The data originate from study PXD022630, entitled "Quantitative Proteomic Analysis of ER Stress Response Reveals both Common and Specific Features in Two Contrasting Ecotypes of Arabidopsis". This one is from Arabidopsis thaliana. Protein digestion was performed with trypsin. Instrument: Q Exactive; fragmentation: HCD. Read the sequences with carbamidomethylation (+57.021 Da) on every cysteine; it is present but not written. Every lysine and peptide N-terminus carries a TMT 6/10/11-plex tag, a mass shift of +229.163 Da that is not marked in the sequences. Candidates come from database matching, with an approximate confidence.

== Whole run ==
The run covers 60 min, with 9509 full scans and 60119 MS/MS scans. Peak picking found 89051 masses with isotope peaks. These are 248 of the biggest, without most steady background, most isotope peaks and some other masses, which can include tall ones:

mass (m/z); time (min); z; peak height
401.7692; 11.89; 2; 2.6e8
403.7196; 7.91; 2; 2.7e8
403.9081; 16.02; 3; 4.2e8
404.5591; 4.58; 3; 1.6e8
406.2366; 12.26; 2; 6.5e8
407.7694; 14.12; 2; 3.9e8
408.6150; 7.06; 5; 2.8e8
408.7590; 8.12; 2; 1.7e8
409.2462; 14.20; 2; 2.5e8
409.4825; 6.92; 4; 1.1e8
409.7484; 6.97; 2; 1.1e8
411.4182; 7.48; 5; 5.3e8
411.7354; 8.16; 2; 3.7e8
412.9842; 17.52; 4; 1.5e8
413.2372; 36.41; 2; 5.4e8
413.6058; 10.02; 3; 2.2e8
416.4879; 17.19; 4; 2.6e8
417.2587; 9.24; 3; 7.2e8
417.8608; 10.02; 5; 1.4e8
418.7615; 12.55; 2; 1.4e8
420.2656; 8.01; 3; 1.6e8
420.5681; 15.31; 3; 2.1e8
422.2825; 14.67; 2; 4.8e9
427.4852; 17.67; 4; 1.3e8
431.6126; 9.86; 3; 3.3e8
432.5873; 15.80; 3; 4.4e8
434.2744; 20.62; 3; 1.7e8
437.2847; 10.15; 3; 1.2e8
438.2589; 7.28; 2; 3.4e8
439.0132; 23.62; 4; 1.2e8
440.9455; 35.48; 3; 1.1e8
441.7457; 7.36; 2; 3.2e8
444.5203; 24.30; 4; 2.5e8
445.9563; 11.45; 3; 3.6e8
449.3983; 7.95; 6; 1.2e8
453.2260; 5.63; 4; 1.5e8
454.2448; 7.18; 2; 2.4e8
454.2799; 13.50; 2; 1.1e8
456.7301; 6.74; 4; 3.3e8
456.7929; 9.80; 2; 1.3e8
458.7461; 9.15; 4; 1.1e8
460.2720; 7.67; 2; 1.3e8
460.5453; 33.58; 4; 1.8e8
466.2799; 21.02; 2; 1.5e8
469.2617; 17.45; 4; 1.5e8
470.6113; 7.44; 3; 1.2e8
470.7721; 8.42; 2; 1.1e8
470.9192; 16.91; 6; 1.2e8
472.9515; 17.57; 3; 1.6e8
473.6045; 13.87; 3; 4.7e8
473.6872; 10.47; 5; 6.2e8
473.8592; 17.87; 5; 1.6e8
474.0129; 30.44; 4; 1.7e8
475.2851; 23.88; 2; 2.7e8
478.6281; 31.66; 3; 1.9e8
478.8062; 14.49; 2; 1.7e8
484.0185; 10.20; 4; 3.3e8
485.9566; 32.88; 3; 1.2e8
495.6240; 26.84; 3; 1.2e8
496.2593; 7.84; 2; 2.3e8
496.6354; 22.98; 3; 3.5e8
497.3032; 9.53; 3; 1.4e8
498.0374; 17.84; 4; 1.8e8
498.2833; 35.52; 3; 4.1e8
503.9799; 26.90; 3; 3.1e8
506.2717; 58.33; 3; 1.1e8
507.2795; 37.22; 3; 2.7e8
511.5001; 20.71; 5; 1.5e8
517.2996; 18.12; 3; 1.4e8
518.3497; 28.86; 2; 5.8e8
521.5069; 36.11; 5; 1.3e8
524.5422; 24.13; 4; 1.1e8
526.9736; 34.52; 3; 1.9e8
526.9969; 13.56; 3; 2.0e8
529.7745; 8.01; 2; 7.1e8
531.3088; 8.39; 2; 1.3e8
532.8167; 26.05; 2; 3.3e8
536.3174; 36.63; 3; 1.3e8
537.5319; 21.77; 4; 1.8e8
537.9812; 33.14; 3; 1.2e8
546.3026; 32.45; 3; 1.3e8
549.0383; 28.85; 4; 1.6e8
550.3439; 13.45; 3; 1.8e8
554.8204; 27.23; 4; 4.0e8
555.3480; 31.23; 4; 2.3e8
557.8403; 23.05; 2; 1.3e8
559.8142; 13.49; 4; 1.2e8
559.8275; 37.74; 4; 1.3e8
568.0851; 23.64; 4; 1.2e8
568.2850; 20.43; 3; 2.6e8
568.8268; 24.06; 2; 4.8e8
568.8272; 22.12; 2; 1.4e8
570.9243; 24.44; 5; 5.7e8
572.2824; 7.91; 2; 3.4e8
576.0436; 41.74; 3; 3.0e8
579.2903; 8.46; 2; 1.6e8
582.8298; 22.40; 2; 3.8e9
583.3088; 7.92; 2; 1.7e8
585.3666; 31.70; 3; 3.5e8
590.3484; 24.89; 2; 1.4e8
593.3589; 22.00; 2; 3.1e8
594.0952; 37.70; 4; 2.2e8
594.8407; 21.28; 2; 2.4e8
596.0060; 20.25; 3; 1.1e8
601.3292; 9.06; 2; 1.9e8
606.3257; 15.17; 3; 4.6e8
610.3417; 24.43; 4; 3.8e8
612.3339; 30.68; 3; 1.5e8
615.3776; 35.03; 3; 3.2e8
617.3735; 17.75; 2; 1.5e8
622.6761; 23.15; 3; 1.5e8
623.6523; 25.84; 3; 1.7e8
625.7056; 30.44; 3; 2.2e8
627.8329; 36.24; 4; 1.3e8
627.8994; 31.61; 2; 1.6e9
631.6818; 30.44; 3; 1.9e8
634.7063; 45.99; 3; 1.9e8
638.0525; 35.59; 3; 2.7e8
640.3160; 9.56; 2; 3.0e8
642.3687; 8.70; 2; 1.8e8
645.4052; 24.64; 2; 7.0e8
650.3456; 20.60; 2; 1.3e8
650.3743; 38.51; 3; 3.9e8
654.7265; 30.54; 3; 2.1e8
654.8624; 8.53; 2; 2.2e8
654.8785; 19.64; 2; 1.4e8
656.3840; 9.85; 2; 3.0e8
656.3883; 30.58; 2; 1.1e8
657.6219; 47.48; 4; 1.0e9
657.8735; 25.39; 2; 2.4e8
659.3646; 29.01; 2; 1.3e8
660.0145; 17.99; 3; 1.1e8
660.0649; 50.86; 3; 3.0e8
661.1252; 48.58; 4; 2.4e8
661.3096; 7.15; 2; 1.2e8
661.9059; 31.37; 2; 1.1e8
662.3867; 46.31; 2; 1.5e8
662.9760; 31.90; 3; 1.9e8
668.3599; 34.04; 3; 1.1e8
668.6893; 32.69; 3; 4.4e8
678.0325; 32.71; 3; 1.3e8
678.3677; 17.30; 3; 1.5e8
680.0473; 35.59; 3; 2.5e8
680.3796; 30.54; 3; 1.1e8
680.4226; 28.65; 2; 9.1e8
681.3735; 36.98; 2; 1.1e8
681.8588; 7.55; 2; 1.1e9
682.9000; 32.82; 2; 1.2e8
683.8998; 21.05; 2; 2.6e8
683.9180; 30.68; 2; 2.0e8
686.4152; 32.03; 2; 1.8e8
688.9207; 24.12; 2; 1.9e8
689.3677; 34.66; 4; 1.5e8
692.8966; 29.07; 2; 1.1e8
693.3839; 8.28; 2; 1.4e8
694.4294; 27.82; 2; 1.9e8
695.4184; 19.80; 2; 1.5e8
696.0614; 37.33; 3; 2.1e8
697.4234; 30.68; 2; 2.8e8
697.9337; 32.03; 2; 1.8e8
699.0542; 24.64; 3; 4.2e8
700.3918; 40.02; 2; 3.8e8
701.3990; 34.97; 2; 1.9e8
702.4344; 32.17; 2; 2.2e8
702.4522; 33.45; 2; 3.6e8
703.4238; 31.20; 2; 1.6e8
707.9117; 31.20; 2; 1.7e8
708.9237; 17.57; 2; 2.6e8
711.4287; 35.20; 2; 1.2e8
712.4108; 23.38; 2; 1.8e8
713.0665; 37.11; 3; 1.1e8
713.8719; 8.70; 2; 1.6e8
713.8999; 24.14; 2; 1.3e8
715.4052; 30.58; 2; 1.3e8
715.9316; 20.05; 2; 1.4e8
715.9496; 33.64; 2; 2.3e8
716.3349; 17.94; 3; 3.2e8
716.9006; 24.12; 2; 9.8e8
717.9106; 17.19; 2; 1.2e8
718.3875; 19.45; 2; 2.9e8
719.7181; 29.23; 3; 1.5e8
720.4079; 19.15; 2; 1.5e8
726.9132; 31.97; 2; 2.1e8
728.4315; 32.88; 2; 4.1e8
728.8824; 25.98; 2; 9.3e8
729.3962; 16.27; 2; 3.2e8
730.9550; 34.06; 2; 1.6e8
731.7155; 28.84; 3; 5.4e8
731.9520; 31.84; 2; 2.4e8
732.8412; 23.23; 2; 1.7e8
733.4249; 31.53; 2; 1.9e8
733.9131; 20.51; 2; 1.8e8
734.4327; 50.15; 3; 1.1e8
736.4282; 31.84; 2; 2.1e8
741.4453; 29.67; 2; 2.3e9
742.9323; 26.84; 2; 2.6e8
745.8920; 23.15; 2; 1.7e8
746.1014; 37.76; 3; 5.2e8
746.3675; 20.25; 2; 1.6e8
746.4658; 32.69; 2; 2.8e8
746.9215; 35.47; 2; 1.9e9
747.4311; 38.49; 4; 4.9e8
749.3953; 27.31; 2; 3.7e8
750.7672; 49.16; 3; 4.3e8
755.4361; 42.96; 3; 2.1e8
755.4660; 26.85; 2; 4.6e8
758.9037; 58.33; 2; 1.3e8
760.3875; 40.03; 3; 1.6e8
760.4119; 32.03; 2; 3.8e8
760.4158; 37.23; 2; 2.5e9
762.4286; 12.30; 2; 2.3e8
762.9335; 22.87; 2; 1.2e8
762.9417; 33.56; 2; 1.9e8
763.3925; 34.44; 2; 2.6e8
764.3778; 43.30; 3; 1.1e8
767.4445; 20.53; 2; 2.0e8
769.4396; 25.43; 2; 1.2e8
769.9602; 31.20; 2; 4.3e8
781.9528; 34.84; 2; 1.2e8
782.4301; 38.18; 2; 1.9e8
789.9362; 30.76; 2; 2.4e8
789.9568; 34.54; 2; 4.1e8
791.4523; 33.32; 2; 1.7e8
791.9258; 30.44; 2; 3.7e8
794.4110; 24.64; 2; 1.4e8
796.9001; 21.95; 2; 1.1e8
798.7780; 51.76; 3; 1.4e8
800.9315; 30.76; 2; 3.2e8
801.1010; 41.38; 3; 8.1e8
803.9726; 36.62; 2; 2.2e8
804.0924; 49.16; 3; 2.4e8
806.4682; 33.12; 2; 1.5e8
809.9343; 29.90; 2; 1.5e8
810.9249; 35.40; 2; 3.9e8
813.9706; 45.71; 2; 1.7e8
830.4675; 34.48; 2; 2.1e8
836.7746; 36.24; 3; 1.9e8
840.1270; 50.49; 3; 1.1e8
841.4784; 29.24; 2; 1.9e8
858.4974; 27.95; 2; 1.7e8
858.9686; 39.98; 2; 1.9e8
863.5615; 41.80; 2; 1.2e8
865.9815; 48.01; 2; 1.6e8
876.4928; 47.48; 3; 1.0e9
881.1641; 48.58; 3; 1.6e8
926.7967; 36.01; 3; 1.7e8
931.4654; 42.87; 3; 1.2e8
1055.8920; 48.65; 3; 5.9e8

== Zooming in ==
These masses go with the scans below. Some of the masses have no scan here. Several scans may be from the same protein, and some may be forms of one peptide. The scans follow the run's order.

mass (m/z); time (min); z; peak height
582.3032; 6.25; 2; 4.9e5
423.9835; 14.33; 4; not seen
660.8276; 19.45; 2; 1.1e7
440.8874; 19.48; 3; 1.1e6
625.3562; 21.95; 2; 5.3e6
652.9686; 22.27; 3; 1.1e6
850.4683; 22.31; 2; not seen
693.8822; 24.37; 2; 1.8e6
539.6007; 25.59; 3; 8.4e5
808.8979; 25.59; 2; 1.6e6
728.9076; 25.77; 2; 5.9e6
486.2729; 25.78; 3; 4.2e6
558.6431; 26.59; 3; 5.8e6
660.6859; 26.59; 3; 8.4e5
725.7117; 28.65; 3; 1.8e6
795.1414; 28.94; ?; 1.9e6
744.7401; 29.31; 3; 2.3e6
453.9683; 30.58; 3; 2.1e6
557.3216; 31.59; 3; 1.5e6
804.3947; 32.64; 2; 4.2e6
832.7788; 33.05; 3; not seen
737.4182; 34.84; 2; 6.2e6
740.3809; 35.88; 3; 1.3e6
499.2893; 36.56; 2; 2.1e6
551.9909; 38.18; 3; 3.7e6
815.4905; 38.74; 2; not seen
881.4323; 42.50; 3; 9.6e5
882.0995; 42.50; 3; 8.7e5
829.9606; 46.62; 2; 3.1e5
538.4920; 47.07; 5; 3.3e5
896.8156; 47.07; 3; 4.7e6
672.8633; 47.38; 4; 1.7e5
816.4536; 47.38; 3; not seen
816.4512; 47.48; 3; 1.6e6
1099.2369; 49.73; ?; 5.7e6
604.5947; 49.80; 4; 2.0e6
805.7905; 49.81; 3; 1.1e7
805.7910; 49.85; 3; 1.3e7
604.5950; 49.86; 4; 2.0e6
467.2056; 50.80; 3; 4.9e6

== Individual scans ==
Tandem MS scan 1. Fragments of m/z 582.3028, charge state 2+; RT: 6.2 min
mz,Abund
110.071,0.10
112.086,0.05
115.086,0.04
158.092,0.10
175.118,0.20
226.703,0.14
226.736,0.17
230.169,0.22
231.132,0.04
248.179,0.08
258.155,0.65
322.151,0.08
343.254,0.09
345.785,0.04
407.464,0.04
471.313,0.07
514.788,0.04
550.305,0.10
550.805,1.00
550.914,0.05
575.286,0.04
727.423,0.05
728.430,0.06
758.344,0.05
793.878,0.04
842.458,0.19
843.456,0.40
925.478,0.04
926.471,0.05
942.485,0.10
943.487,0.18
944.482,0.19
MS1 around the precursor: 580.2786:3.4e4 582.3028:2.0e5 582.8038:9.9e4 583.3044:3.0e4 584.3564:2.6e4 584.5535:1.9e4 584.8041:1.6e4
Interpretation: LQQQDM(ox)R (confidence 0.95)
Protein: hypothetical protein (At5g12120, A0A178U7T2)
Assignments: immonium R-NH3 (112.086), y1-NH3 (158.092), y1 (175.118), cleaved tag (230.169), y2-CH4SO (258.155), y2 (322.151), b1 (343.254), b2 (471.313), precursor-CH4SO^2 (550.305), b4 (727.423), b5 (842.458), b6-CH4SO (925.478), b6-CH4SO 13C (926.471)

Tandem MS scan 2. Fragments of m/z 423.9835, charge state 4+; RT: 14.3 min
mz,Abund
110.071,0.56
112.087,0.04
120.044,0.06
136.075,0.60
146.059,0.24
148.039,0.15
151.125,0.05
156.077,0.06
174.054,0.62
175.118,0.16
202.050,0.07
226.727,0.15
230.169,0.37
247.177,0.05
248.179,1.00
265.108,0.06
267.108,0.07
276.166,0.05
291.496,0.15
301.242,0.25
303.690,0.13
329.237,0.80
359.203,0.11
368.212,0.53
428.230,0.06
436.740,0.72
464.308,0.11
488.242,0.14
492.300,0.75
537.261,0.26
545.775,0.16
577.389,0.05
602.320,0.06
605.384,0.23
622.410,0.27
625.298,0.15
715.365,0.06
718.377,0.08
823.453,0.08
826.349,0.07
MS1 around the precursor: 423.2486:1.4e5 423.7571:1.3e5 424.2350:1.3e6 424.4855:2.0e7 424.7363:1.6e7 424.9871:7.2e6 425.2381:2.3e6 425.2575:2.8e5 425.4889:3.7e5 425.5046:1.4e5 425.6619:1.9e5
Interpretation: no reliable match

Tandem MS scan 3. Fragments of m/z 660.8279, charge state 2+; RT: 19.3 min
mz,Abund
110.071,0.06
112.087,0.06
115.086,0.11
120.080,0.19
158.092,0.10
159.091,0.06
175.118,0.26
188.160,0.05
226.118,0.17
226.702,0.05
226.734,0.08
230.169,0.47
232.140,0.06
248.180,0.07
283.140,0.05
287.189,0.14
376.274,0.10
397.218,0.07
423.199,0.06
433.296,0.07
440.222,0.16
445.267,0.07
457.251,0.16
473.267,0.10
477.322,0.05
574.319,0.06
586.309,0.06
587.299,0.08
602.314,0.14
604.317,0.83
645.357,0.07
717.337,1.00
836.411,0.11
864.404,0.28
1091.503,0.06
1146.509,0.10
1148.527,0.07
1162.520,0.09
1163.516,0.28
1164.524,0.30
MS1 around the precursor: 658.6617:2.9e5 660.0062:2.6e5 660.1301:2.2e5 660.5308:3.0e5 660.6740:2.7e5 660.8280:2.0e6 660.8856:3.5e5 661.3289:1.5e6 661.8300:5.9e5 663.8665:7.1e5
Interpretation: GWEDFPQGR (confidence 0.99)
Protein: Methylenetetrahydrofolate reductase (NADH) 2 (MTHFR2, O80585)
Assignments: immonium R-NH3 (112.087), immonium F (120.080), y1-NH3 (158.092), immonium W (159.091), y1 (175.118), int. PQ (226.118), cleaved tag (230.169), y2 (232.140), int. PQG (283.140), b1 (287.189), y4-NH3 (440.222), a2 (445.267), y4 (457.251), b2 (473.267), a3 (574.319), y5-NH3 (587.299), b3 (602.314), y5 (604.317), b4 (717.337), a5 (836.411), b5 (864.404)

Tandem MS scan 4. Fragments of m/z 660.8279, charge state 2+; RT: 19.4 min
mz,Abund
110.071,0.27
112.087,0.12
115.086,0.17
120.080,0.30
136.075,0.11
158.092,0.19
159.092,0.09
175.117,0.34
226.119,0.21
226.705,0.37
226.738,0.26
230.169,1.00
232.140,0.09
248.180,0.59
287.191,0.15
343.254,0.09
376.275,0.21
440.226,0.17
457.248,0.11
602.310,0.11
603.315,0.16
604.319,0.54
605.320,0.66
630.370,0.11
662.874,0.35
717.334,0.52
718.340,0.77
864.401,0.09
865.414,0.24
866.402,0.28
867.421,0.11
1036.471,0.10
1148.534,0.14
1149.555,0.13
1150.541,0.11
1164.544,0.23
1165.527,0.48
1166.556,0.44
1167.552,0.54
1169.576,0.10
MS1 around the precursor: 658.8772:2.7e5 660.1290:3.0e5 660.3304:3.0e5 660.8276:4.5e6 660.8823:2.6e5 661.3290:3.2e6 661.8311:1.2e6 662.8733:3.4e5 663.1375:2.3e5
Same precursor as scan 3 and at about the same time. The peaks in common include that scan's b1, b3, b4, b5, y1, y2, y4 and y5.
Interpretation: GWEDFPQGR (confidence 0.99)
Protein: Methylenetetrahydrofolate reductase (NADH) 2 (MTHFR2, O80585)
Assignments: immonium R-NH3 (112.087), immonium F (120.080), y1-NH3 (158.092), immonium W (159.092), y1 (175.117), cleaved tag (230.169), y2 (232.140), b1 (287.191), y4-NH3 (440.226), y4 (457.248), b3 (602.310), y5 (604.319), b4 (717.334), b5 (864.401)

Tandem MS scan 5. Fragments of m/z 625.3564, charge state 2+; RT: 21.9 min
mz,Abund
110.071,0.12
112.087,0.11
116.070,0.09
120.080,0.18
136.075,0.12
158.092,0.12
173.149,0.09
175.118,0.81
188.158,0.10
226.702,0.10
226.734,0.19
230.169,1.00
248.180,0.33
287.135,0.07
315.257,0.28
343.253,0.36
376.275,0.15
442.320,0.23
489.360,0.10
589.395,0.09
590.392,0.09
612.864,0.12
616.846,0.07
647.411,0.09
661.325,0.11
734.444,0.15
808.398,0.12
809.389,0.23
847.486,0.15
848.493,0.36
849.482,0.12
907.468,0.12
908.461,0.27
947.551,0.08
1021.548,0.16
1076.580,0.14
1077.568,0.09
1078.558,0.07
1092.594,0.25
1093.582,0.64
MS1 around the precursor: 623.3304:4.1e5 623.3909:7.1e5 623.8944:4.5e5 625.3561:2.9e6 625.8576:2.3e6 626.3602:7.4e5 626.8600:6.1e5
Interpretation: LVFGSNVER (confidence 0.99)
Protein: hypothetical protein (AT9943_LOCUS17890, A0A7G2F3Z3)
Assignments: immonium R-NH3 (112.087), immonium F (120.080), y1-NH3 (158.092), y1 (175.118), cleaved tag (230.169), y2-NH3 (287.135), a1 (315.257), b1 (343.253), b2 (442.320), b3 (589.395), precursor-NH3^2 (616.846), y6 (661.325), y7 (808.398), b6 (847.486), y8 (907.468)

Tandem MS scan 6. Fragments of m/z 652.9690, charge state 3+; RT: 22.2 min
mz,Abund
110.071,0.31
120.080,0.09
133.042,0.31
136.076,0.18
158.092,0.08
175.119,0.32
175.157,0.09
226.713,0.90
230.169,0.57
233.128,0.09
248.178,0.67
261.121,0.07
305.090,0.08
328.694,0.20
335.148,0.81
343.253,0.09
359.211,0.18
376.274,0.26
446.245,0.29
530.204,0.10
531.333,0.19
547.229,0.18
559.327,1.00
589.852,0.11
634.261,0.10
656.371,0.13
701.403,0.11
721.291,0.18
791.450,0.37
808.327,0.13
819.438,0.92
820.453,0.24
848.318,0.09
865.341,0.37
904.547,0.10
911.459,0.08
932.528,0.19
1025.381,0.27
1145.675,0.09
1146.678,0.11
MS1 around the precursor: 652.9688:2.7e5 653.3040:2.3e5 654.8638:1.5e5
Interpretation: ESLPYLCGSSSPDCR (confidence 0.99)
Protein: GDSL esterase/lipase At2g27360 (At2g27360, Q9ZQI3)
Assignments: immonium C(cam) (133.042), immonium Y (136.076), y1-NH3 (158.092), y1 (175.119), cleaved tag (230.169), int. PY-CO (233.128), int. PY (261.121), int. CGS (305.090), y2 (335.148), b1 (359.211), b2 (446.245), y4-NH3 (530.204), a3 (531.333), y4 (547.229), b3 (559.327), y5 (634.261), b4 (656.371), y6 (721.291), a5 (791.450), y7 (808.327), b5 (819.438), b5 13C (820.453), y8-NH3 (848.318), y8 (865.341), b6 (932.528), y9 (1025.381)

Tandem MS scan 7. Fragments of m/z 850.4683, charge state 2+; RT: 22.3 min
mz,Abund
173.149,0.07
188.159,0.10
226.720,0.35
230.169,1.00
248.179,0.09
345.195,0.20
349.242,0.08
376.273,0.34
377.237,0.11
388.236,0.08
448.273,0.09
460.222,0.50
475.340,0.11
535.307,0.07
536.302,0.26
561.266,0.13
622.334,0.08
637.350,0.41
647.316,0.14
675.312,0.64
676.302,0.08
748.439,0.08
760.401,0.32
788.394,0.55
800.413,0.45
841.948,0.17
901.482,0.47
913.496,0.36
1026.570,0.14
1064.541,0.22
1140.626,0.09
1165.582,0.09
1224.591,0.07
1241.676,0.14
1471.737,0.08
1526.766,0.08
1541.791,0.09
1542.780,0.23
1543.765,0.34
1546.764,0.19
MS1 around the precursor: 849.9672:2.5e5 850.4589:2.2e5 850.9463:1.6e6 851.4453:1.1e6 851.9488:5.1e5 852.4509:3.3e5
Interpretation: FASSLSESGEVK isolated at M+1 (confidence 0.90)
Protein: D-3-phosphoglycerate dehydrogenase 1, chloroplastic (PGDH1, O49485)
Assignments: cleaved tag (230.169), a1 (349.242), y1 (376.273), b1 (377.237), b2 (448.273), y2 (475.340), b3 (535.307), b4 (622.334), y5 (748.439), b10 (1224.591)
Probable second peptide in the scan: DDTNILYTCK [z=2] - b2 (460.222), y2 (536.302), b3 (561.266), y3 (637.350), b4 (675.312), b5 (788.394), y4 (800.413), b6 (901.482), y5 (913.496), y6 (1026.570), b7 (1064.541), y7 (1140.626), b8 (1165.582), y8 (1241.676)

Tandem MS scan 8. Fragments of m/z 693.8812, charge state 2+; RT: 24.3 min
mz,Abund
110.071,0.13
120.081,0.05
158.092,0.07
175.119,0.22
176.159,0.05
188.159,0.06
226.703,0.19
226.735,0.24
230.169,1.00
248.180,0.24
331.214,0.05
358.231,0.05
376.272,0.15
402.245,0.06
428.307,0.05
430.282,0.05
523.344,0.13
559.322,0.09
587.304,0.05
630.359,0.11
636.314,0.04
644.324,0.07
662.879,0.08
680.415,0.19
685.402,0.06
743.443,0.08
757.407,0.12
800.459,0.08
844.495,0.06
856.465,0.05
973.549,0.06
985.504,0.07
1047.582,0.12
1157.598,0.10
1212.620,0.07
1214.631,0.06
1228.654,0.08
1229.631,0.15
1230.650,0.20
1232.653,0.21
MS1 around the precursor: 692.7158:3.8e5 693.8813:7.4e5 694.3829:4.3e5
Interpretation: PMEGIVEQVR (confidence 0.99)
Protein: Ribonuclease TUDOR 1 (TSN1, Q8VZG7) (or a close relative)
Assignments: y1-NH3 (158.092), y1 (175.119), cleaved tag (230.169), y3 (402.245), b3 (587.304), y5 (630.359), b4 (644.324), y6 (743.443), b5 (757.407), y7 (800.459), b6 (856.465), b7 (985.504)

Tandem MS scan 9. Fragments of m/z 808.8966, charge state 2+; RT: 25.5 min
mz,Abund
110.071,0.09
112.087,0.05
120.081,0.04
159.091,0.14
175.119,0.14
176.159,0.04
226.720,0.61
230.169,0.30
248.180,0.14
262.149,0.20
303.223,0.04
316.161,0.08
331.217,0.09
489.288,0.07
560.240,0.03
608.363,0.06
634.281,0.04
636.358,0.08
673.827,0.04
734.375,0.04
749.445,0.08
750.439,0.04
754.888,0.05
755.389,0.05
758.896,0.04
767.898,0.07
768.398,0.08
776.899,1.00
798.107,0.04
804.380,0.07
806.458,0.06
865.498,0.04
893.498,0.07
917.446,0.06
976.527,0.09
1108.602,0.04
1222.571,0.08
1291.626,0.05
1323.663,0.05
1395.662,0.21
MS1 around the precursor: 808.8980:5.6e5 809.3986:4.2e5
Interpretation: TGTFLGSM(ox)WESR (confidence 0.99)
Protein: Ribonuclease TUDOR 1 (TSN1, Q8VZG7)
Assignments: immonium R-NH3 (112.087), immonium F (120.081), immonium W (159.091), y1 (175.119), cleaved tag (230.169), y2 (262.149), a1 (303.223), b1 (331.217), b3 (489.288), y4-NH3 (560.240), a4 (608.363), b4 (636.358), b5 (749.445), b5 13C (750.439), precursor-CH4SO^2 (776.899), b6 (806.458), a7 (865.498), b7 (893.498), y8-CH4SO (917.446), b8-CH4SO (976.527), y11-CH4SO (1222.571)

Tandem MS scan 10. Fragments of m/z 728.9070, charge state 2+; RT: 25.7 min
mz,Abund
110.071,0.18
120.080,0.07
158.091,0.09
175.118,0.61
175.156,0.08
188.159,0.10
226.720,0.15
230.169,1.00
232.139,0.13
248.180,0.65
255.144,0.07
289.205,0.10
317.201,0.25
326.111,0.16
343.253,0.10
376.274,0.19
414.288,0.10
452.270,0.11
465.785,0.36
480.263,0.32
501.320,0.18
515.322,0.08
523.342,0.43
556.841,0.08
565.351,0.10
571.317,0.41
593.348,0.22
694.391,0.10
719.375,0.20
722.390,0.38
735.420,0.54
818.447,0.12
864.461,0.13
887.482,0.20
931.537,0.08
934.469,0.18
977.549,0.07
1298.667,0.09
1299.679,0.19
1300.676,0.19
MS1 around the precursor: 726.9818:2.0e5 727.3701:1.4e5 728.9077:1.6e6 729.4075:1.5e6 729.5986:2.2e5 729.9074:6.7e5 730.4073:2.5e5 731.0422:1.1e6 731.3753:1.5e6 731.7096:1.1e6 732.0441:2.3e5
Interpretation: SYIEPDFK (confidence 0.99)
Protein: Trifunctional UDP-glucose 4,6-dehydratase/UDP-4-keto-6-deoxy-D-glucose 3,5-epimerase/UDP-4-keto-L-rhamnose-reductase RHM3 (RHM3, Q9LH76)
Assignments: immonium F (120.080), cleaved tag (230.169), a1 (289.205), b1 (317.201), y1 (376.274), a2 (452.270), b2 (480.263), y2 (523.342), a3 (565.351), b3 (593.348), a4 (694.391), b4 (722.390), y4 (735.420), y5 (864.461), b6 (934.469), y6 (977.549)

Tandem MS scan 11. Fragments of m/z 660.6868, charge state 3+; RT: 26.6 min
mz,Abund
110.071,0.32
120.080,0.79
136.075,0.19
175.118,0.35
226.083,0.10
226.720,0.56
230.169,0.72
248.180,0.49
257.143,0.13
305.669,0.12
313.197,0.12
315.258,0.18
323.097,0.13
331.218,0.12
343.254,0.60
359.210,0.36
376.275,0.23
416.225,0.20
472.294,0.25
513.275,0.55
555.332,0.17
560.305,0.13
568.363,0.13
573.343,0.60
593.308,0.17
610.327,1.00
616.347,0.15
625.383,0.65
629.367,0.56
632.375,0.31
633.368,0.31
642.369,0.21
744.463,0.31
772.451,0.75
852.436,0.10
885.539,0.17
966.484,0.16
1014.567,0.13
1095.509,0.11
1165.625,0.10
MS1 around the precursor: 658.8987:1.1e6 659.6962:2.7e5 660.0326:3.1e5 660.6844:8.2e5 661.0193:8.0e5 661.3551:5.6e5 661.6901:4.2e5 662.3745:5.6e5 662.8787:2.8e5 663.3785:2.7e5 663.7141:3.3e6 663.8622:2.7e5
Interpretation: LPQGFIENNQPPGPSR (confidence 0.99)
Protein: AT4g22740/T12H17_130 (At4g22740, Q940N4)
Assignments: immonium F (120.080), y1 (175.118), cleaved tag (230.169), y5^2 (257.143), y6^2 (305.669), a1 (315.258), b1 (343.254), y3 (359.210), y4 (416.225), y5 (513.275), b3 (568.363), y6-NH3 (593.308), y6 (610.327), b4 (625.383), a5 (744.463), b5 (772.451), y8 (852.436), b6 (885.539), y9 (966.484), b7 (1014.567), y10 (1095.509)

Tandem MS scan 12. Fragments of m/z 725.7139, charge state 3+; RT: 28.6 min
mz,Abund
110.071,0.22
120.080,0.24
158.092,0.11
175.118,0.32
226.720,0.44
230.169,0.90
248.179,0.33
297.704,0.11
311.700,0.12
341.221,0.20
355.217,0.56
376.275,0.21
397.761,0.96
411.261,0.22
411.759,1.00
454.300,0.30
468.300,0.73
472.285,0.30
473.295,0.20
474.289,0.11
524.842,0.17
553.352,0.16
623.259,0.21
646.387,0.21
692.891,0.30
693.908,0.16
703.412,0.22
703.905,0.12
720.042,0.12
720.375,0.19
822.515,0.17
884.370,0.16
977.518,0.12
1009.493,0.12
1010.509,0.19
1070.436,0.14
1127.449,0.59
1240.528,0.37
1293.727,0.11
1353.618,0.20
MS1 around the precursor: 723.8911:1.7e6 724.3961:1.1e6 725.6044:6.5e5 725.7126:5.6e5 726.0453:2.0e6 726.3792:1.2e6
Interpretation: no peptide assigned

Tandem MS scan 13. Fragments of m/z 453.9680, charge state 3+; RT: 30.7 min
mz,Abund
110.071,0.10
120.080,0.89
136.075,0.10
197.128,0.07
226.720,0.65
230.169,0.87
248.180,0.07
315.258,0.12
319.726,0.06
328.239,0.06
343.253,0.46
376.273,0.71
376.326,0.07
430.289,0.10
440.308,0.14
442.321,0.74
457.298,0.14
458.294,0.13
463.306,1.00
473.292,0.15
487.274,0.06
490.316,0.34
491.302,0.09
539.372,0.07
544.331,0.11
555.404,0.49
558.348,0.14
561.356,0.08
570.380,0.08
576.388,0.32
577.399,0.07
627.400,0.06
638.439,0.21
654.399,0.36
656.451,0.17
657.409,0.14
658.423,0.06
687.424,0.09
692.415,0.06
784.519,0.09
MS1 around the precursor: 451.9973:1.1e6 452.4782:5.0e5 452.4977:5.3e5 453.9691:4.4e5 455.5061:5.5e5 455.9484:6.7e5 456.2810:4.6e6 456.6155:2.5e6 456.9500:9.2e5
Interpretation: IVLTQISK (confidence 0.98)
Protein: UPF0496 protein At3g28270 (At3g28270, Q9LHD9)
Assignments: cleaved tag (230.169), a1 (315.258), b1 (343.253), y1 (376.273), b2 (442.321), y2 (463.306), b3 (555.404), y3 (576.388), y3 13C (577.399), b4-H2O (638.439), b4 (656.451), y4-NH3 (687.424)

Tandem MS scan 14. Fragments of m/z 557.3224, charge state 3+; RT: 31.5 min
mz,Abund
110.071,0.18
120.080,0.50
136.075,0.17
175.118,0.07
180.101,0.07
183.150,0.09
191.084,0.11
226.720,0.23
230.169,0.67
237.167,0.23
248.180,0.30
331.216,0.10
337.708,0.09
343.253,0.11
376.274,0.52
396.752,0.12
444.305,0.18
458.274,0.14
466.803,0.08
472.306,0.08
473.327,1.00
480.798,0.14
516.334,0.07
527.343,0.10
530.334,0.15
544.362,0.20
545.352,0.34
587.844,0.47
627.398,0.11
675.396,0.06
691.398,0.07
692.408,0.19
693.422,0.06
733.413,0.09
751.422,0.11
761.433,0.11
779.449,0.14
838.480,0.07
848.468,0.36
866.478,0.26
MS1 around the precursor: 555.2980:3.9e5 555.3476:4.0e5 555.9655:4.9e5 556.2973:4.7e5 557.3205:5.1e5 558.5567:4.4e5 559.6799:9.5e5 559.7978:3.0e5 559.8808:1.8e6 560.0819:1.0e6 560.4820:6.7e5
Interpretation: TITFSSLM(ox)APK (confidence 0.99)
Protein: Ribonuclease TUDOR 1 (TSN1, Q8VZG7)
Assignments: immonium F (120.080), cleaved tag (230.169), y2^2 (237.167), b1 (331.216), y1 (376.274), b2 (444.305), y2 (473.327), y3 (544.362), b3 (545.352), y4-CH4SO (627.398), y4 (691.398), b5-H2O (761.433), b5 (779.449), a6 (838.480), b6-H2O (848.468), b6 (866.478)

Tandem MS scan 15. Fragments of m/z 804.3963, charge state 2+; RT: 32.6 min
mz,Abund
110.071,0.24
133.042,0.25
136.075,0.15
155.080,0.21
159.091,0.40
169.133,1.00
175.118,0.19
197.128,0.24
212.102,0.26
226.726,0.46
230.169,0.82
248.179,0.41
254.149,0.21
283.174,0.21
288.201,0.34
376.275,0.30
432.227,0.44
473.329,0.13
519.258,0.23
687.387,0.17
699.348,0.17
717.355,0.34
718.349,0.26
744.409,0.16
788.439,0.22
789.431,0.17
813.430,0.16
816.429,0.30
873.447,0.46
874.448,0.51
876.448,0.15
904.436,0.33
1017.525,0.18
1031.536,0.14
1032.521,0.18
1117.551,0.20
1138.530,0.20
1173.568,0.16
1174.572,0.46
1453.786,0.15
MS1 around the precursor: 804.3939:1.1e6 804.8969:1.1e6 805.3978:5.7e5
Interpretation: SDSPTVGWGGPVGY (confidence 0.90)
Protein: Methylenetetrahydrofolate reductase (NADH) 2 (MTHFR2, O80585)
Assignments: immonium Y (136.075), immonium W (159.091), int. GGP (212.102), cleaved tag (230.169), int. GPV (254.149), b2 (432.227), b3 (519.258), b5-H2O (699.348), b5 (717.355), b5 13C (718.349), a6 (788.439), a6 13C (789.431), b6 (816.429), b7 (873.447), b7 13C (874.448), b10 (1173.568)

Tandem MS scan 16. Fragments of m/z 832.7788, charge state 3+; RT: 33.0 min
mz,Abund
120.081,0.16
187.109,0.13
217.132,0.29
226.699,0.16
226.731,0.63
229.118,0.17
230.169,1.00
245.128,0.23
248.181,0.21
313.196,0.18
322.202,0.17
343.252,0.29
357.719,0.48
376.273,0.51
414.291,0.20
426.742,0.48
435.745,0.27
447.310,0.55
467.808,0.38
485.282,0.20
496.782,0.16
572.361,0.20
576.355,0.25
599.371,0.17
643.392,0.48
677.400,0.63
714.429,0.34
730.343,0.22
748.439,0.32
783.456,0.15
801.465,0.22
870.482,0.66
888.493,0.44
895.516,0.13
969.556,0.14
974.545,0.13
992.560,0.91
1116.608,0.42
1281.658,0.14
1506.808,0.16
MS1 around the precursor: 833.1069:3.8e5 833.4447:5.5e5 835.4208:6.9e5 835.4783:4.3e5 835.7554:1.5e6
Interpretation: LAASAASSVEVSSDPFATEAK (confidence 0.99)
Protein: Ribonuclease TUDOR 1 (TSN1, Q8VZG7)
Assignments: immonium F (120.081), int. SV (187.109), int. PF-CO (217.132), int. VE (229.118), cleaved tag (230.169), int. PF (245.128), b1 (343.252), y1 (376.273), b2 (414.291), y2 (447.310), y7^2 (496.782), b4 (572.361), y3 (576.355), b5 (643.392), y4 (677.400), b6 (714.429), y5 (748.439), b7-H2O (783.456), b7 (801.465), b8-H2O (870.482), b8 (888.493), y6 (895.516), b9-H2O (969.556), y7-H2O (974.545), y7 (992.560), b10 (1116.608), y10 (1281.658)

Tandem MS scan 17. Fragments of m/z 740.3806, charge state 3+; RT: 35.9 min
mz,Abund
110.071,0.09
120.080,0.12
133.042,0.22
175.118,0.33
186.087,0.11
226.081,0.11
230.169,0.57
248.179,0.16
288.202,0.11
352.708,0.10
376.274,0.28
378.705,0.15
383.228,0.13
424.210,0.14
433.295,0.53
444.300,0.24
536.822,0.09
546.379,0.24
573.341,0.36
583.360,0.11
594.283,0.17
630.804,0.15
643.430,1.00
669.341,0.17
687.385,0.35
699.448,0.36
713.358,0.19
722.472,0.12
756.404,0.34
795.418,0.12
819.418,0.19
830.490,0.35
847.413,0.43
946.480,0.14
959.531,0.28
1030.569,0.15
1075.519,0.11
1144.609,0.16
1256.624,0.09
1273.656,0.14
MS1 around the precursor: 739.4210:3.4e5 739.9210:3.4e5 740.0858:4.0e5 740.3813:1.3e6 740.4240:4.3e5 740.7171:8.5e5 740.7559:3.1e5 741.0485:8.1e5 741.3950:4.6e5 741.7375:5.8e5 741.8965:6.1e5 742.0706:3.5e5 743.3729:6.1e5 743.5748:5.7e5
Interpretation: TIENCVENAEMGQLLIR (confidence 0.99)
Protein: UPF0496 protein At3g28270 (At3g28270, Q9LHD9)
Assignments: immonium C(cam) (133.042), y1 (175.118), cleaved tag (230.169), y2 (288.202), b2 (444.300), b3 (573.341), b4 (687.385), y6 (699.448), a5 (819.418), y7 (830.490), b5 (847.413), b6 (946.480), y8 (959.531), y9 (1030.569), b7 (1075.519), y10 (1144.609), y11-NH3 (1256.624), y11 (1273.656)

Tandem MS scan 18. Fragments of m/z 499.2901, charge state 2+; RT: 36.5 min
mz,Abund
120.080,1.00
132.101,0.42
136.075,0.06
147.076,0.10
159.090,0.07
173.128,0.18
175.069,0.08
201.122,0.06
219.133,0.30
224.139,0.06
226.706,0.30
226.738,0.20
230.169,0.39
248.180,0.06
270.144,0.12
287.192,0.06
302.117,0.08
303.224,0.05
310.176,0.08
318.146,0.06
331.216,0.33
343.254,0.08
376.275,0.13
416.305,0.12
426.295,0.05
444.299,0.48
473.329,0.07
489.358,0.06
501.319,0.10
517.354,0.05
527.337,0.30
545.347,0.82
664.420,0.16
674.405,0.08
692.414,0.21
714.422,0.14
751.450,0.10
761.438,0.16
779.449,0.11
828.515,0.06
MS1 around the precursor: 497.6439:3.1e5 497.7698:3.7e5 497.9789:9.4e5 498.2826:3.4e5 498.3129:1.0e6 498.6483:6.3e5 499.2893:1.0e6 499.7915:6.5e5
Relative to scan 14, this peptide measures about 672.38 Da lighter. Recurring here: that scan's b1, b2, b3 and b5.
Interpretation: TITFSSL (confidence 0.99)
Protein: Ribonuclease TUDOR 1 (TSN1, Q8VZG7)
Assignments: immonium F (120.080), y1 (132.101), int. SS-CO (147.076), int. SS (175.069), y2-H2O (201.122), y2 (219.133), cleaved tag (230.169), a1 (303.224), b1 (331.216), a2 (416.305), b2 (444.299), a3 (517.354), b3-H2O (527.337), b3 (545.347), a4 (664.420), b4-H2O (674.405), b4 (692.414), a5 (751.450), b5-H2O (761.438), b5 (779.449)

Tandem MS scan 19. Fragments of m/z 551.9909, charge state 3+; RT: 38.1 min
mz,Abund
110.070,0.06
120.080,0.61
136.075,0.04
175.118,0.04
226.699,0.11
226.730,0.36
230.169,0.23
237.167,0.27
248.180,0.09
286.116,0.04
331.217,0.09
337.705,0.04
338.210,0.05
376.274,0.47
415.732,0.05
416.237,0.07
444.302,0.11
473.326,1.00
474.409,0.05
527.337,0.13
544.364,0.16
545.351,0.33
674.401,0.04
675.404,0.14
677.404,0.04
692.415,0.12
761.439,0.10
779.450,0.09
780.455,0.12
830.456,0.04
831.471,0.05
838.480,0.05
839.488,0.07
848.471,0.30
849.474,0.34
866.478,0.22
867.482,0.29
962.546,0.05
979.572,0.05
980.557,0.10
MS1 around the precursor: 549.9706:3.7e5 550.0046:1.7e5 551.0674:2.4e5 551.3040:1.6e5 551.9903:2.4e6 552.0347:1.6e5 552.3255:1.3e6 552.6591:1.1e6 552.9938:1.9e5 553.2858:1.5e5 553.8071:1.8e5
Relative to scan 14, the neutral mass is about 15.99 Da lighter. Shared peaks include that scan's b2, b3, b5, b6, y1, y2, y2^2 and y3. Moved by the same mass: that scan's y4 to 675.404.
Interpretation: TITFSSLMAPK (confidence 0.99)
Protein: Ribonuclease TUDOR 1 (TSN1, Q8VZG7)
Assignments: immonium F (120.080), cleaved tag (230.169), y2^2 (237.167), b1 (331.217), y4^2 (338.210), y1 (376.274), b2 (444.302), y2 (473.326), b3-H2O (527.337), y3 (544.364), b3 (545.351), b4-H2O (674.401), y4 (675.404), b4 (692.415), b5-H2O (761.439), b5 (779.450), a6 (838.480), b6-H2O (848.471), b6 (866.478), y7 (962.546), b7 (979.572)

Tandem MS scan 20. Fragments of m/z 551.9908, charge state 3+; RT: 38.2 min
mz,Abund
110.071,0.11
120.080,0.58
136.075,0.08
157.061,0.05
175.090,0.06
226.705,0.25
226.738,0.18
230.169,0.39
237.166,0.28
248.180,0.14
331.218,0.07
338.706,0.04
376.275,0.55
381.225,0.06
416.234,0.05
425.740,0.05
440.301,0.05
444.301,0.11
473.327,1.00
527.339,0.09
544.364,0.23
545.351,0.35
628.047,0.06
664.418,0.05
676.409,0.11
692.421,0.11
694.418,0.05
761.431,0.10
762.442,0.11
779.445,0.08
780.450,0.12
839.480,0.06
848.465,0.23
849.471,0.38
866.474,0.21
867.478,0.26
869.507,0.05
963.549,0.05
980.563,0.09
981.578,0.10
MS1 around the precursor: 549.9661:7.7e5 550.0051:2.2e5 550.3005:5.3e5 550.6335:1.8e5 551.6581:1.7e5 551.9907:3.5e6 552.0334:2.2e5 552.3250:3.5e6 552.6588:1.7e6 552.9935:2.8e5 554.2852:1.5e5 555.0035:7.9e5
Same precursor as scan 19 and at about the same time. The peaks in common include that scan's b3, b4, b5, b6, y1, y2, y2^2 and y3.
Interpretation: TITFSSLMAPK (confidence 0.99)
Protein: Ribonuclease TUDOR 1 (TSN1, Q8VZG7)
Assignments: immonium F (120.080), cleaved tag (230.169), y2^2 (237.166), b1 (331.218), y1 (376.275), b2 (444.301), y2 (473.327), b3-H2O (527.339), y3 (544.364), b3 (545.351), a4 (664.418), b4 (692.421), b5-H2O (761.431), b5 (779.445), b6-H2O (848.465), b6 (866.474)

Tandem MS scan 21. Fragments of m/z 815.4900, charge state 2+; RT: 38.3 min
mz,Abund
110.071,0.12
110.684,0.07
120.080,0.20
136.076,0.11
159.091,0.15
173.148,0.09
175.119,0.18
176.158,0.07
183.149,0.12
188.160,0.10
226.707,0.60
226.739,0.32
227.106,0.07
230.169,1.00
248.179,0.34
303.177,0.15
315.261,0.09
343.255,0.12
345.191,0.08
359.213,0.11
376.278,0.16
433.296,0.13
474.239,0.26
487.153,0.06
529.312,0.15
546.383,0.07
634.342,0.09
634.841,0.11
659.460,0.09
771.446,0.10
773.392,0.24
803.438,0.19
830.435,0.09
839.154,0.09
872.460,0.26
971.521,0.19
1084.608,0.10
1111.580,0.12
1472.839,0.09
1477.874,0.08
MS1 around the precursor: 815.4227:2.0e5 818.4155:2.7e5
Interpretation: EDIGEVVLLGK (confidence 0.99)
Protein: Protein tesmin/TSO1-like CXC 5 (TCX5, Q9SZD1)
Assignments: cleaved tag (230.169), b1 (359.213), y1 (376.278), y2 (433.296), b2 (474.239), y3 (546.383), y4 (659.460), b5 (773.392), b6 (872.460), b7 (971.521), b8 (1084.608)

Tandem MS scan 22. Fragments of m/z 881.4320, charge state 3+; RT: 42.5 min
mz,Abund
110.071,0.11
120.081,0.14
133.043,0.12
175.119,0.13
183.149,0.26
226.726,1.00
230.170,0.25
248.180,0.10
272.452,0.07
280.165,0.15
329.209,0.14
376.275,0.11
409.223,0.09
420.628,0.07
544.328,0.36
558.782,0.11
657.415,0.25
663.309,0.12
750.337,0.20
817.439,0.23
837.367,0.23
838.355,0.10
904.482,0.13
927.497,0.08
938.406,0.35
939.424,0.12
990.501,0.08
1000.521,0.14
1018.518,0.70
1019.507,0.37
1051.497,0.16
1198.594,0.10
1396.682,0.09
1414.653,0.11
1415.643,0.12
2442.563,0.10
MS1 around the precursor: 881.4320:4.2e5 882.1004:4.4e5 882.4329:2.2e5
Interpretation: SQVLCSNPISEFLTSSGTSGGER (confidence 0.99)
Protein: Indole-3-acetic acid-amido synthetase GH3.6 (GH3.6, Q9LSQ4)
Assignments: immonium F (120.081), immonium C(cam) (133.043), y1 (175.119), cleaved tag (230.170), b3 (544.328), b4 (657.415), y7 (663.309), y8 (750.337), b5 (817.439), y9 (837.367), b6 (904.482), y10 (938.406), y10 13C (939.424), b7-H2O (1000.521), b7 (1018.518), b7 13C (1019.507), y11 (1051.497), y12 (1198.594), y14 (1414.653), y14 13C (1415.643)

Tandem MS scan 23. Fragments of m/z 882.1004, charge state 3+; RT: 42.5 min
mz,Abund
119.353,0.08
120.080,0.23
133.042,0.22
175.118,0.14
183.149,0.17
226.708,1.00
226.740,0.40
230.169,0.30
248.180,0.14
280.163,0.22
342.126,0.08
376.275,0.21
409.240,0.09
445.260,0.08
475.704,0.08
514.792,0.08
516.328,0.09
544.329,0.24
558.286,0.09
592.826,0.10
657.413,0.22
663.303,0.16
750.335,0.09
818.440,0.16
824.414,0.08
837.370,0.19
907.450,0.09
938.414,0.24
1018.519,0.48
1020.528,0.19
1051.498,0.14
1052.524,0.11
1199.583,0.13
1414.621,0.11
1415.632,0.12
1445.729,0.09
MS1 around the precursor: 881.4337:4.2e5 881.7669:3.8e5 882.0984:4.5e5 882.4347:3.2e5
Interpretation: SQVLCSNPISEFLTSSGTSGGER isolated at M+2 (confidence 0.99)
Protein: Indole-3-acetic acid-amido synthetase GH3.6 (GH3.6, Q9LSQ4)
Assignments: immonium F (120.080), immonium C(cam) (133.042), y1 (175.118), cleaved tag (230.169), b2 (445.260), a3 (516.328), b3 (544.329), b4 (657.413), y7 (663.303), y8 (750.335), y9 (837.370), y10 (938.414), b7 (1018.519), y11 (1051.498), y14 (1414.621), y14 13C (1415.632)

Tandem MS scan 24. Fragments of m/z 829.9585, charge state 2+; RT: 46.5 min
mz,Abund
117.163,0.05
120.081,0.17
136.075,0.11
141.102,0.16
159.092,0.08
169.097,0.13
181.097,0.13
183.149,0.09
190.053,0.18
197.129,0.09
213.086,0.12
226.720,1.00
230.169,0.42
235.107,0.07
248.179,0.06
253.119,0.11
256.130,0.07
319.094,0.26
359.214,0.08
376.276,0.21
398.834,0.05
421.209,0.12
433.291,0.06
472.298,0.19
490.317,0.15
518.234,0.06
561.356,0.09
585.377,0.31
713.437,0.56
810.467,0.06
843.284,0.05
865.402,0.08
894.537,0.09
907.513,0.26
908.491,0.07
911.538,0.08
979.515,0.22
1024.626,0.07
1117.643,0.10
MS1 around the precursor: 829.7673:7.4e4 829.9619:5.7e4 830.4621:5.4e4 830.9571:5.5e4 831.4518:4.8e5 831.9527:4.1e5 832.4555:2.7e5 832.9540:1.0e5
Interpretation: EIIQPTIVDPASF (confidence 0.99)
Protein: Methylenetetrahydrofolate reductase (NADH) 2 (MTHFR2, O80585)
Assignments: immonium F (120.081), cleaved tag (230.169), y2-H2O (235.107), y2 (253.119), int. PAS (256.130), b1 (359.214), y4 (421.209), b2 (472.298), b3 (585.377), b4 (713.437), b6 (911.538), b7 (1024.626)

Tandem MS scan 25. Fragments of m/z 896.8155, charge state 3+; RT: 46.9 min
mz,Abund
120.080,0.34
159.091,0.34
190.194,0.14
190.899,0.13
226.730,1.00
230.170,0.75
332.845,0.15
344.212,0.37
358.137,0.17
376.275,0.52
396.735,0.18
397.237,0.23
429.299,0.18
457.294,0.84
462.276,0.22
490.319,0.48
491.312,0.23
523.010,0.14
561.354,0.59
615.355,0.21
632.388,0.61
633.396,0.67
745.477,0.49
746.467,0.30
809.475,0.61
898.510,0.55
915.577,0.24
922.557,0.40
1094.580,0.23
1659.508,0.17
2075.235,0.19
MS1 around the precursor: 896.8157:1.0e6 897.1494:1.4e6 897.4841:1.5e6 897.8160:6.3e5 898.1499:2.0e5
Interpretation: NLPPSAIGDSAGFDAMGLLAANK (confidence 0.99)
Protein: Ribonuclease TUDOR 1 (TSN1, Q8VZG7)
Assignments: immonium F (120.080), cleaved tag (230.170), b1 (344.212), y1 (376.275), a2 (429.299), b2 (457.294), y2 (490.319), y3 (561.354), y4-NH3 (615.355), y4 (632.388), b4-H2O (633.396), y5 (745.477), b6 (809.475), y7 (915.577), b7 (922.557), b9 (1094.580)

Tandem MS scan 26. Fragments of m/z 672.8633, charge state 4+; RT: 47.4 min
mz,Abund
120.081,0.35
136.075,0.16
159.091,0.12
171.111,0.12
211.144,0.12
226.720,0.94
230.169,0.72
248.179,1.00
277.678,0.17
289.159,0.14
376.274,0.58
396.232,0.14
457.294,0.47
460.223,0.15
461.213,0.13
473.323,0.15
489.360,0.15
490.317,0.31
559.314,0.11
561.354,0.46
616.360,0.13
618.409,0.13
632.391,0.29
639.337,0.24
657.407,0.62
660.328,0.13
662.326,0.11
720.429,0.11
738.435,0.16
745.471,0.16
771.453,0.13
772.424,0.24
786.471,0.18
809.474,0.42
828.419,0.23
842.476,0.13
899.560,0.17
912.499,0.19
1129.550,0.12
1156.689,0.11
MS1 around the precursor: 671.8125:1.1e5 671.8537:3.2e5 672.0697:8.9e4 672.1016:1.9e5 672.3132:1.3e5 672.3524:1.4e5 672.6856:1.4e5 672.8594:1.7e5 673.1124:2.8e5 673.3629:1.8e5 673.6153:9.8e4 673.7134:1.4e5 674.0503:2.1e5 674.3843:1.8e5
The same neutral mass as scan 25, in a different charge state and at about the same time. The peaks in common include scan 25's b2, b6, y1, y2, y3, y4 and y5.
Interpretation: NLPPSAIGDSAGFDAMGLLAANK (confidence 0.90)
Protein: Ribonuclease TUDOR 1 (TSN1, Q8VZG7)
Assignments: immonium F (120.081), cleaved tag (230.169), y1 (376.274), b2 (457.294), y2 (490.317), y3 (561.354), y4 (632.391), b5-H2O (720.429), b5 (738.435), y5 (745.471), b6 (809.474)

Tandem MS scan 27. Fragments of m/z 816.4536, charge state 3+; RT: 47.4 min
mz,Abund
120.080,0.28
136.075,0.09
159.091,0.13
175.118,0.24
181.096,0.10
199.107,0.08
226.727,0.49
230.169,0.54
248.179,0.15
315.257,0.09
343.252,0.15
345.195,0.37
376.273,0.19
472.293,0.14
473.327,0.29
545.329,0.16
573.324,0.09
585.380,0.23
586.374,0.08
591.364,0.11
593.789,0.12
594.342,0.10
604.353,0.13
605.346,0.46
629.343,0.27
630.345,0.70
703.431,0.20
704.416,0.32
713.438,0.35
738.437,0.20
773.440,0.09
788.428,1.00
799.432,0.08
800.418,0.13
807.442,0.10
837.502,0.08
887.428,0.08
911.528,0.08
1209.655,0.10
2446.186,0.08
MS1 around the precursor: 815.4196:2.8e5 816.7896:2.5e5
Against scan 24, this peptide measures about 788.44 Da heavier. Shared peaks include scan 24's b2, b3, b4 and b6. Shifted by that mass: scan 24's y4 to 1209.655 (y8 here).
Interpretation: EIIQPTIVDPASFNVW(diox)K (confidence 0.90)
Protein: Methylenetetrahydrofolate reductase (NADH) 2 (MTHFR2, O80585)
Assignments: immonium F (120.080), immonium W (159.091), cleaved tag (230.169), y1 (376.273), b2 (472.293), b3 (585.380), b3 13C (586.374), y2 (594.342), b4 (713.438), y4 (807.442), b6 (911.528), y8 (1209.655)

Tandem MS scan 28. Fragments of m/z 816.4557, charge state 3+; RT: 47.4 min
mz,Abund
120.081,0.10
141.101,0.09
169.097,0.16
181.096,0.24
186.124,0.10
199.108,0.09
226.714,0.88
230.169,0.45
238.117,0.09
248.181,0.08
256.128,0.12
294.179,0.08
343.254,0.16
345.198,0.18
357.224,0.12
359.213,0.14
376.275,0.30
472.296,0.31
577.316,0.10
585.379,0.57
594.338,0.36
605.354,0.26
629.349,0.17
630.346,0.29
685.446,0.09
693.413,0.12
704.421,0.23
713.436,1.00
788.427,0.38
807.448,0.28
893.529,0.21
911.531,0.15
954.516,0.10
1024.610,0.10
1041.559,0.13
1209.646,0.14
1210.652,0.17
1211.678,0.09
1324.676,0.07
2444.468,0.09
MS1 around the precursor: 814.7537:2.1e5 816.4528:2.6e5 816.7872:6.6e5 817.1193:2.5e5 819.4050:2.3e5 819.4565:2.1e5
The same precursor as scan 27 and at about the same time. The peaks in common include that scan's b2, b3, b4, b6, y1, y2, y4 and y8.
Interpretation: EIIQPTIVDPASFNVW(diox)K (confidence 0.90)
Protein: Methylenetetrahydrofolate reductase (NADH) 2 (MTHFR2, O80585)
Assignments: immonium F (120.081), int. PA-CO (141.101), int. PA (169.097), int. PT-H2O (181.096), int. PT (199.108), cleaved tag (230.169), int. PAS-H2O (238.117), int. PAS (256.128), b1 (359.213), y1 (376.275), b2 (472.296), y2-NH3 (577.316), b3 (585.379), y2 (594.338), a4 (685.446), y3 (693.413), b4 (713.436), y4 (807.448), b6-H2O (893.529), b6 (911.531), y5 (954.516), b7 (1024.610), y6 (1041.559), y8 (1209.646), y8 13C (1210.652), y9 (1324.676)

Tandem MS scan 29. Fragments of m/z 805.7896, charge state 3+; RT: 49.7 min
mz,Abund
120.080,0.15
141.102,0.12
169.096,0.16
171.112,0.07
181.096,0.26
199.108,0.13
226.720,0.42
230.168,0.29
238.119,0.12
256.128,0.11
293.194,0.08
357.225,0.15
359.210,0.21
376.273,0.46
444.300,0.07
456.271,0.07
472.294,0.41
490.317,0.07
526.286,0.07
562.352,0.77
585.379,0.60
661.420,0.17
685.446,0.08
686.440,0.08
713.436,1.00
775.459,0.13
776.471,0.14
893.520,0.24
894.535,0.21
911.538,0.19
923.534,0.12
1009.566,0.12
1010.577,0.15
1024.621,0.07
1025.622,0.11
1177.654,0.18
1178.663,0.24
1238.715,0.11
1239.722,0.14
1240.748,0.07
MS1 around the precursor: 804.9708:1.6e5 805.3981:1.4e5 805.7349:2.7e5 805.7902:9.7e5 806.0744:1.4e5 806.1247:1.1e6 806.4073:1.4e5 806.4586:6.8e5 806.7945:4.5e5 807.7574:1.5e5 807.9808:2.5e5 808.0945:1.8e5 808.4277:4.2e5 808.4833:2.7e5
Compared with scan 27, the neutral mass is about 31.99 Da lighter. Shared peaks include scan 27's b2, b3, b4, b6 and y1. Shifted by that mass: that scan's y2 to 562.352, y4 to 775.459, y8 to 1177.654.
Interpretation: EIIQPTIVDPASFNVWK (confidence 0.99)
Protein: Methylenetetrahydrofolate reductase (NADH) 2 (MTHFR2, O80585)
Assignments: immonium F (120.080), int. PA-CO (141.102), int. PA (169.096), int. PT-CO (171.112), int. PT-H2O (181.096), int. PT (199.108), cleaved tag (230.168), int. PAS-H2O (238.119), int. PAS (256.128), b1 (359.210), y1 (376.273), a2 (444.300), b2 (472.294), int. PTIVD (526.286), y2 (562.352), b3 (585.379), y3 (661.420), a4 (685.446), a4 13C (686.440), b4 (713.436), y4 (775.459), b6-H2O (893.520), b6-H2O 13C (894.535), b6 (911.538), y6 (1009.566), y6 13C (1010.577), b7 (1024.621), y8 (1177.654), y8 13C (1178.663), b9 (1238.715), b9 13C (1239.722)

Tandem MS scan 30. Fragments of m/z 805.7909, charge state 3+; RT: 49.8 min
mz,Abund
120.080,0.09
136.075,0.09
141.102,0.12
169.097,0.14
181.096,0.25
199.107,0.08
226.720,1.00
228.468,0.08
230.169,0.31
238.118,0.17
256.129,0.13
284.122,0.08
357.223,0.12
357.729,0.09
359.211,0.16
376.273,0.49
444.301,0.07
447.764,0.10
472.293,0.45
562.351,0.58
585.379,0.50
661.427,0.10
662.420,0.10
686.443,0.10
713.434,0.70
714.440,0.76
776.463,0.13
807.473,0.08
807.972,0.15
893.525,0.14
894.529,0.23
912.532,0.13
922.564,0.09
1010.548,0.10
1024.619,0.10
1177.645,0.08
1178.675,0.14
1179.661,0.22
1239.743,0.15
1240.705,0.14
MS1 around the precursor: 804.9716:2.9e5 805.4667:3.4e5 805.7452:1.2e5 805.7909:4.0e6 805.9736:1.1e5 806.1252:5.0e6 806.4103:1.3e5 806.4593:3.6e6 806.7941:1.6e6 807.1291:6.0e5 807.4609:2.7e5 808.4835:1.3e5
The same precursor as scan 29 and at about the same time. Shared peaks include that scan's b1, b2, b3, b4, b7, y1, y2 and y8.
Interpretation: EIIQPTIVDPASFNVWK (confidence 0.99)
Protein: Methylenetetrahydrofolate reductase (NADH) 2 (MTHFR2, O80585)
Assignments: immonium F (120.080), int. PA-CO (141.102), int. PA (169.097), int. PT-H2O (181.096), int. PT (199.107), cleaved tag (230.169), int. PAS-H2O (238.118), int. PAS (256.129), int. DPA (284.122), b1 (359.211), y1 (376.273), a2 (444.301), b2 (472.293), y2 (562.351), b3 (585.379), b4 (713.434), b6-H2O (893.525), b7 (1024.619), y8 (1177.645)

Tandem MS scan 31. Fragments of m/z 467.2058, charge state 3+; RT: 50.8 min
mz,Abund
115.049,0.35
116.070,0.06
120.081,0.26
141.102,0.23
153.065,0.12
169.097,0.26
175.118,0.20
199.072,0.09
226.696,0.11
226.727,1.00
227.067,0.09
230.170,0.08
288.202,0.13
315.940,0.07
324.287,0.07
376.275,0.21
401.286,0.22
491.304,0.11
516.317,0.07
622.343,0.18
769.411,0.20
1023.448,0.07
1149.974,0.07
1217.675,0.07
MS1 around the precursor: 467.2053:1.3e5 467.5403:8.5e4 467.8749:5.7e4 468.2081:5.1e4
Interpretation: unassigned

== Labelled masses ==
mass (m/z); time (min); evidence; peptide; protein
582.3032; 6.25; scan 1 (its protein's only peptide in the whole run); LQQQDM(ox)R; hypothetical protein (A0A178U7T2) (rests on one peptide)
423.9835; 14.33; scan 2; unlabelled; -
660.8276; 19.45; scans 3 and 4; GWEDFPQGR; MTHFR2
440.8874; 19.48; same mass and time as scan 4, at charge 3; GWEDFPQGR; MTHFR2
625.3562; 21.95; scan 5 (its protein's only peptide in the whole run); LVFGSNVER; hypothetical protein (A0A7G2F3Z3) (rests on one peptide)
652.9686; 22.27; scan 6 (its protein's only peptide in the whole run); ESLPYLCGSSSPDCR; At2g27360 (rests on one peptide)
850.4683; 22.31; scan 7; FASSLSESGEVK isolated at M+1; PGDH1
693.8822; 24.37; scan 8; PMEGIVEQVR; TSN1 (or a close relative)
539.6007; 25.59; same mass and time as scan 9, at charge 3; TGTFLGSM(ox)WESR; TSN1
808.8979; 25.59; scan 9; TGTFLGSM(ox)WESR; TSN1
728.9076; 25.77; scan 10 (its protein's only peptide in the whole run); SYIEPDFK; RHM3 (rests on one peptide)
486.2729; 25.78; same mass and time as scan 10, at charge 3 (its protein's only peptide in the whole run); SYIEPDFK; RHM3 (rests on one peptide)
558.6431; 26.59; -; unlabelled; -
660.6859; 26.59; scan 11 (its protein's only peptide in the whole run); LPQGFIENNQPPGPSR; AT4g22740/T12H17_130 (Q940N4) (rests on one peptide)
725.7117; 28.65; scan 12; unlabelled; -
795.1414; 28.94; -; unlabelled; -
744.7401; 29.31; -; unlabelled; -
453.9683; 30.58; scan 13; IVLTQISK; At3g28270
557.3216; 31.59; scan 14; TITFSSLM(ox)APK; TSN1
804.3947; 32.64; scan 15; SDSPTVGWGGPVGY; MTHFR2
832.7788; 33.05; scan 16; LAASAASSVEVSSDPFATEAK; TSN1
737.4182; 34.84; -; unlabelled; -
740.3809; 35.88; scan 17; TIENCVENAEMGQLLIR; At3g28270
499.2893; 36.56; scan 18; TITFSSL; TSN1
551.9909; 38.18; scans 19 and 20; TITFSSLMAPK; TSN1
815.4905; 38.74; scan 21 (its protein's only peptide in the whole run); EDIGEVVLLGK; TCX5 (rests on one peptide)
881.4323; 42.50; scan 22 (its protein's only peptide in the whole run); SQVLCSNPISEFLTSSGTSGGER; GH3.6 (rests on one peptide)
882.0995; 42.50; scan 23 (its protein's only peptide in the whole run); SQVLCSNPISEFLTSSGTSGGER isolated at M+2; GH3.6 (rests on one peptide)
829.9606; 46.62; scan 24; EIIQPTIVDPASF; MTHFR2
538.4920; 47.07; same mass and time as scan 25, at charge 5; NLPPSAIGDSAGFDAMGLLAANK; TSN1
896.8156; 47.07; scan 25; NLPPSAIGDSAGFDAMGLLAANK; TSN1
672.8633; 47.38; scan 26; NLPPSAIGDSAGFDAMGLLAANK; TSN1
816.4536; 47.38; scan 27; EIIQPTIVDPASFNVW(diox)K; MTHFR2
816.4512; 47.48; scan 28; EIIQPTIVDPASFNVW(diox)K; MTHFR2
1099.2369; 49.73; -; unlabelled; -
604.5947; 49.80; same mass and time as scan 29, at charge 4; EIIQPTIVDPASFNVWK; MTHFR2
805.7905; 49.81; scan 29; EIIQPTIVDPASFNVWK; MTHFR2
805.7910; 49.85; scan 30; EIIQPTIVDPASFNVWK; MTHFR2
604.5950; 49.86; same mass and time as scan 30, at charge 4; EIIQPTIVDPASFNVWK; MTHFR2
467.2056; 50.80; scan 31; unlabelled; -

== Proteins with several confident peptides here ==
- Scans 3, 4, 15, 24, 27, 28, 29 and 30: 4 peptides of Methylenetetrahydrofolate reductase (NADH) 2 (MTHFR2, O80585). These scans cover residues 345-353, 450-463 and 524-540 of its 594 residues.
- Scans 8, 9, 14, 16, 18, 19, 20, 25 and 26: 6 peptides of Ribonuclease TUDOR 1 (TSN1, Q8VZG7). These scans cover residues 40-50, 162-184, 187-196, 259-279 and 656-667 of its 991 residues. 1 of the peptides could also come from a close relative.
- Scans 13 and 17: 2 peptides of UPF0496 protein At3g28270 (At3g28270, Q9LHD9). These scans cover residues 113-129 and 331-338 of its 374 residues.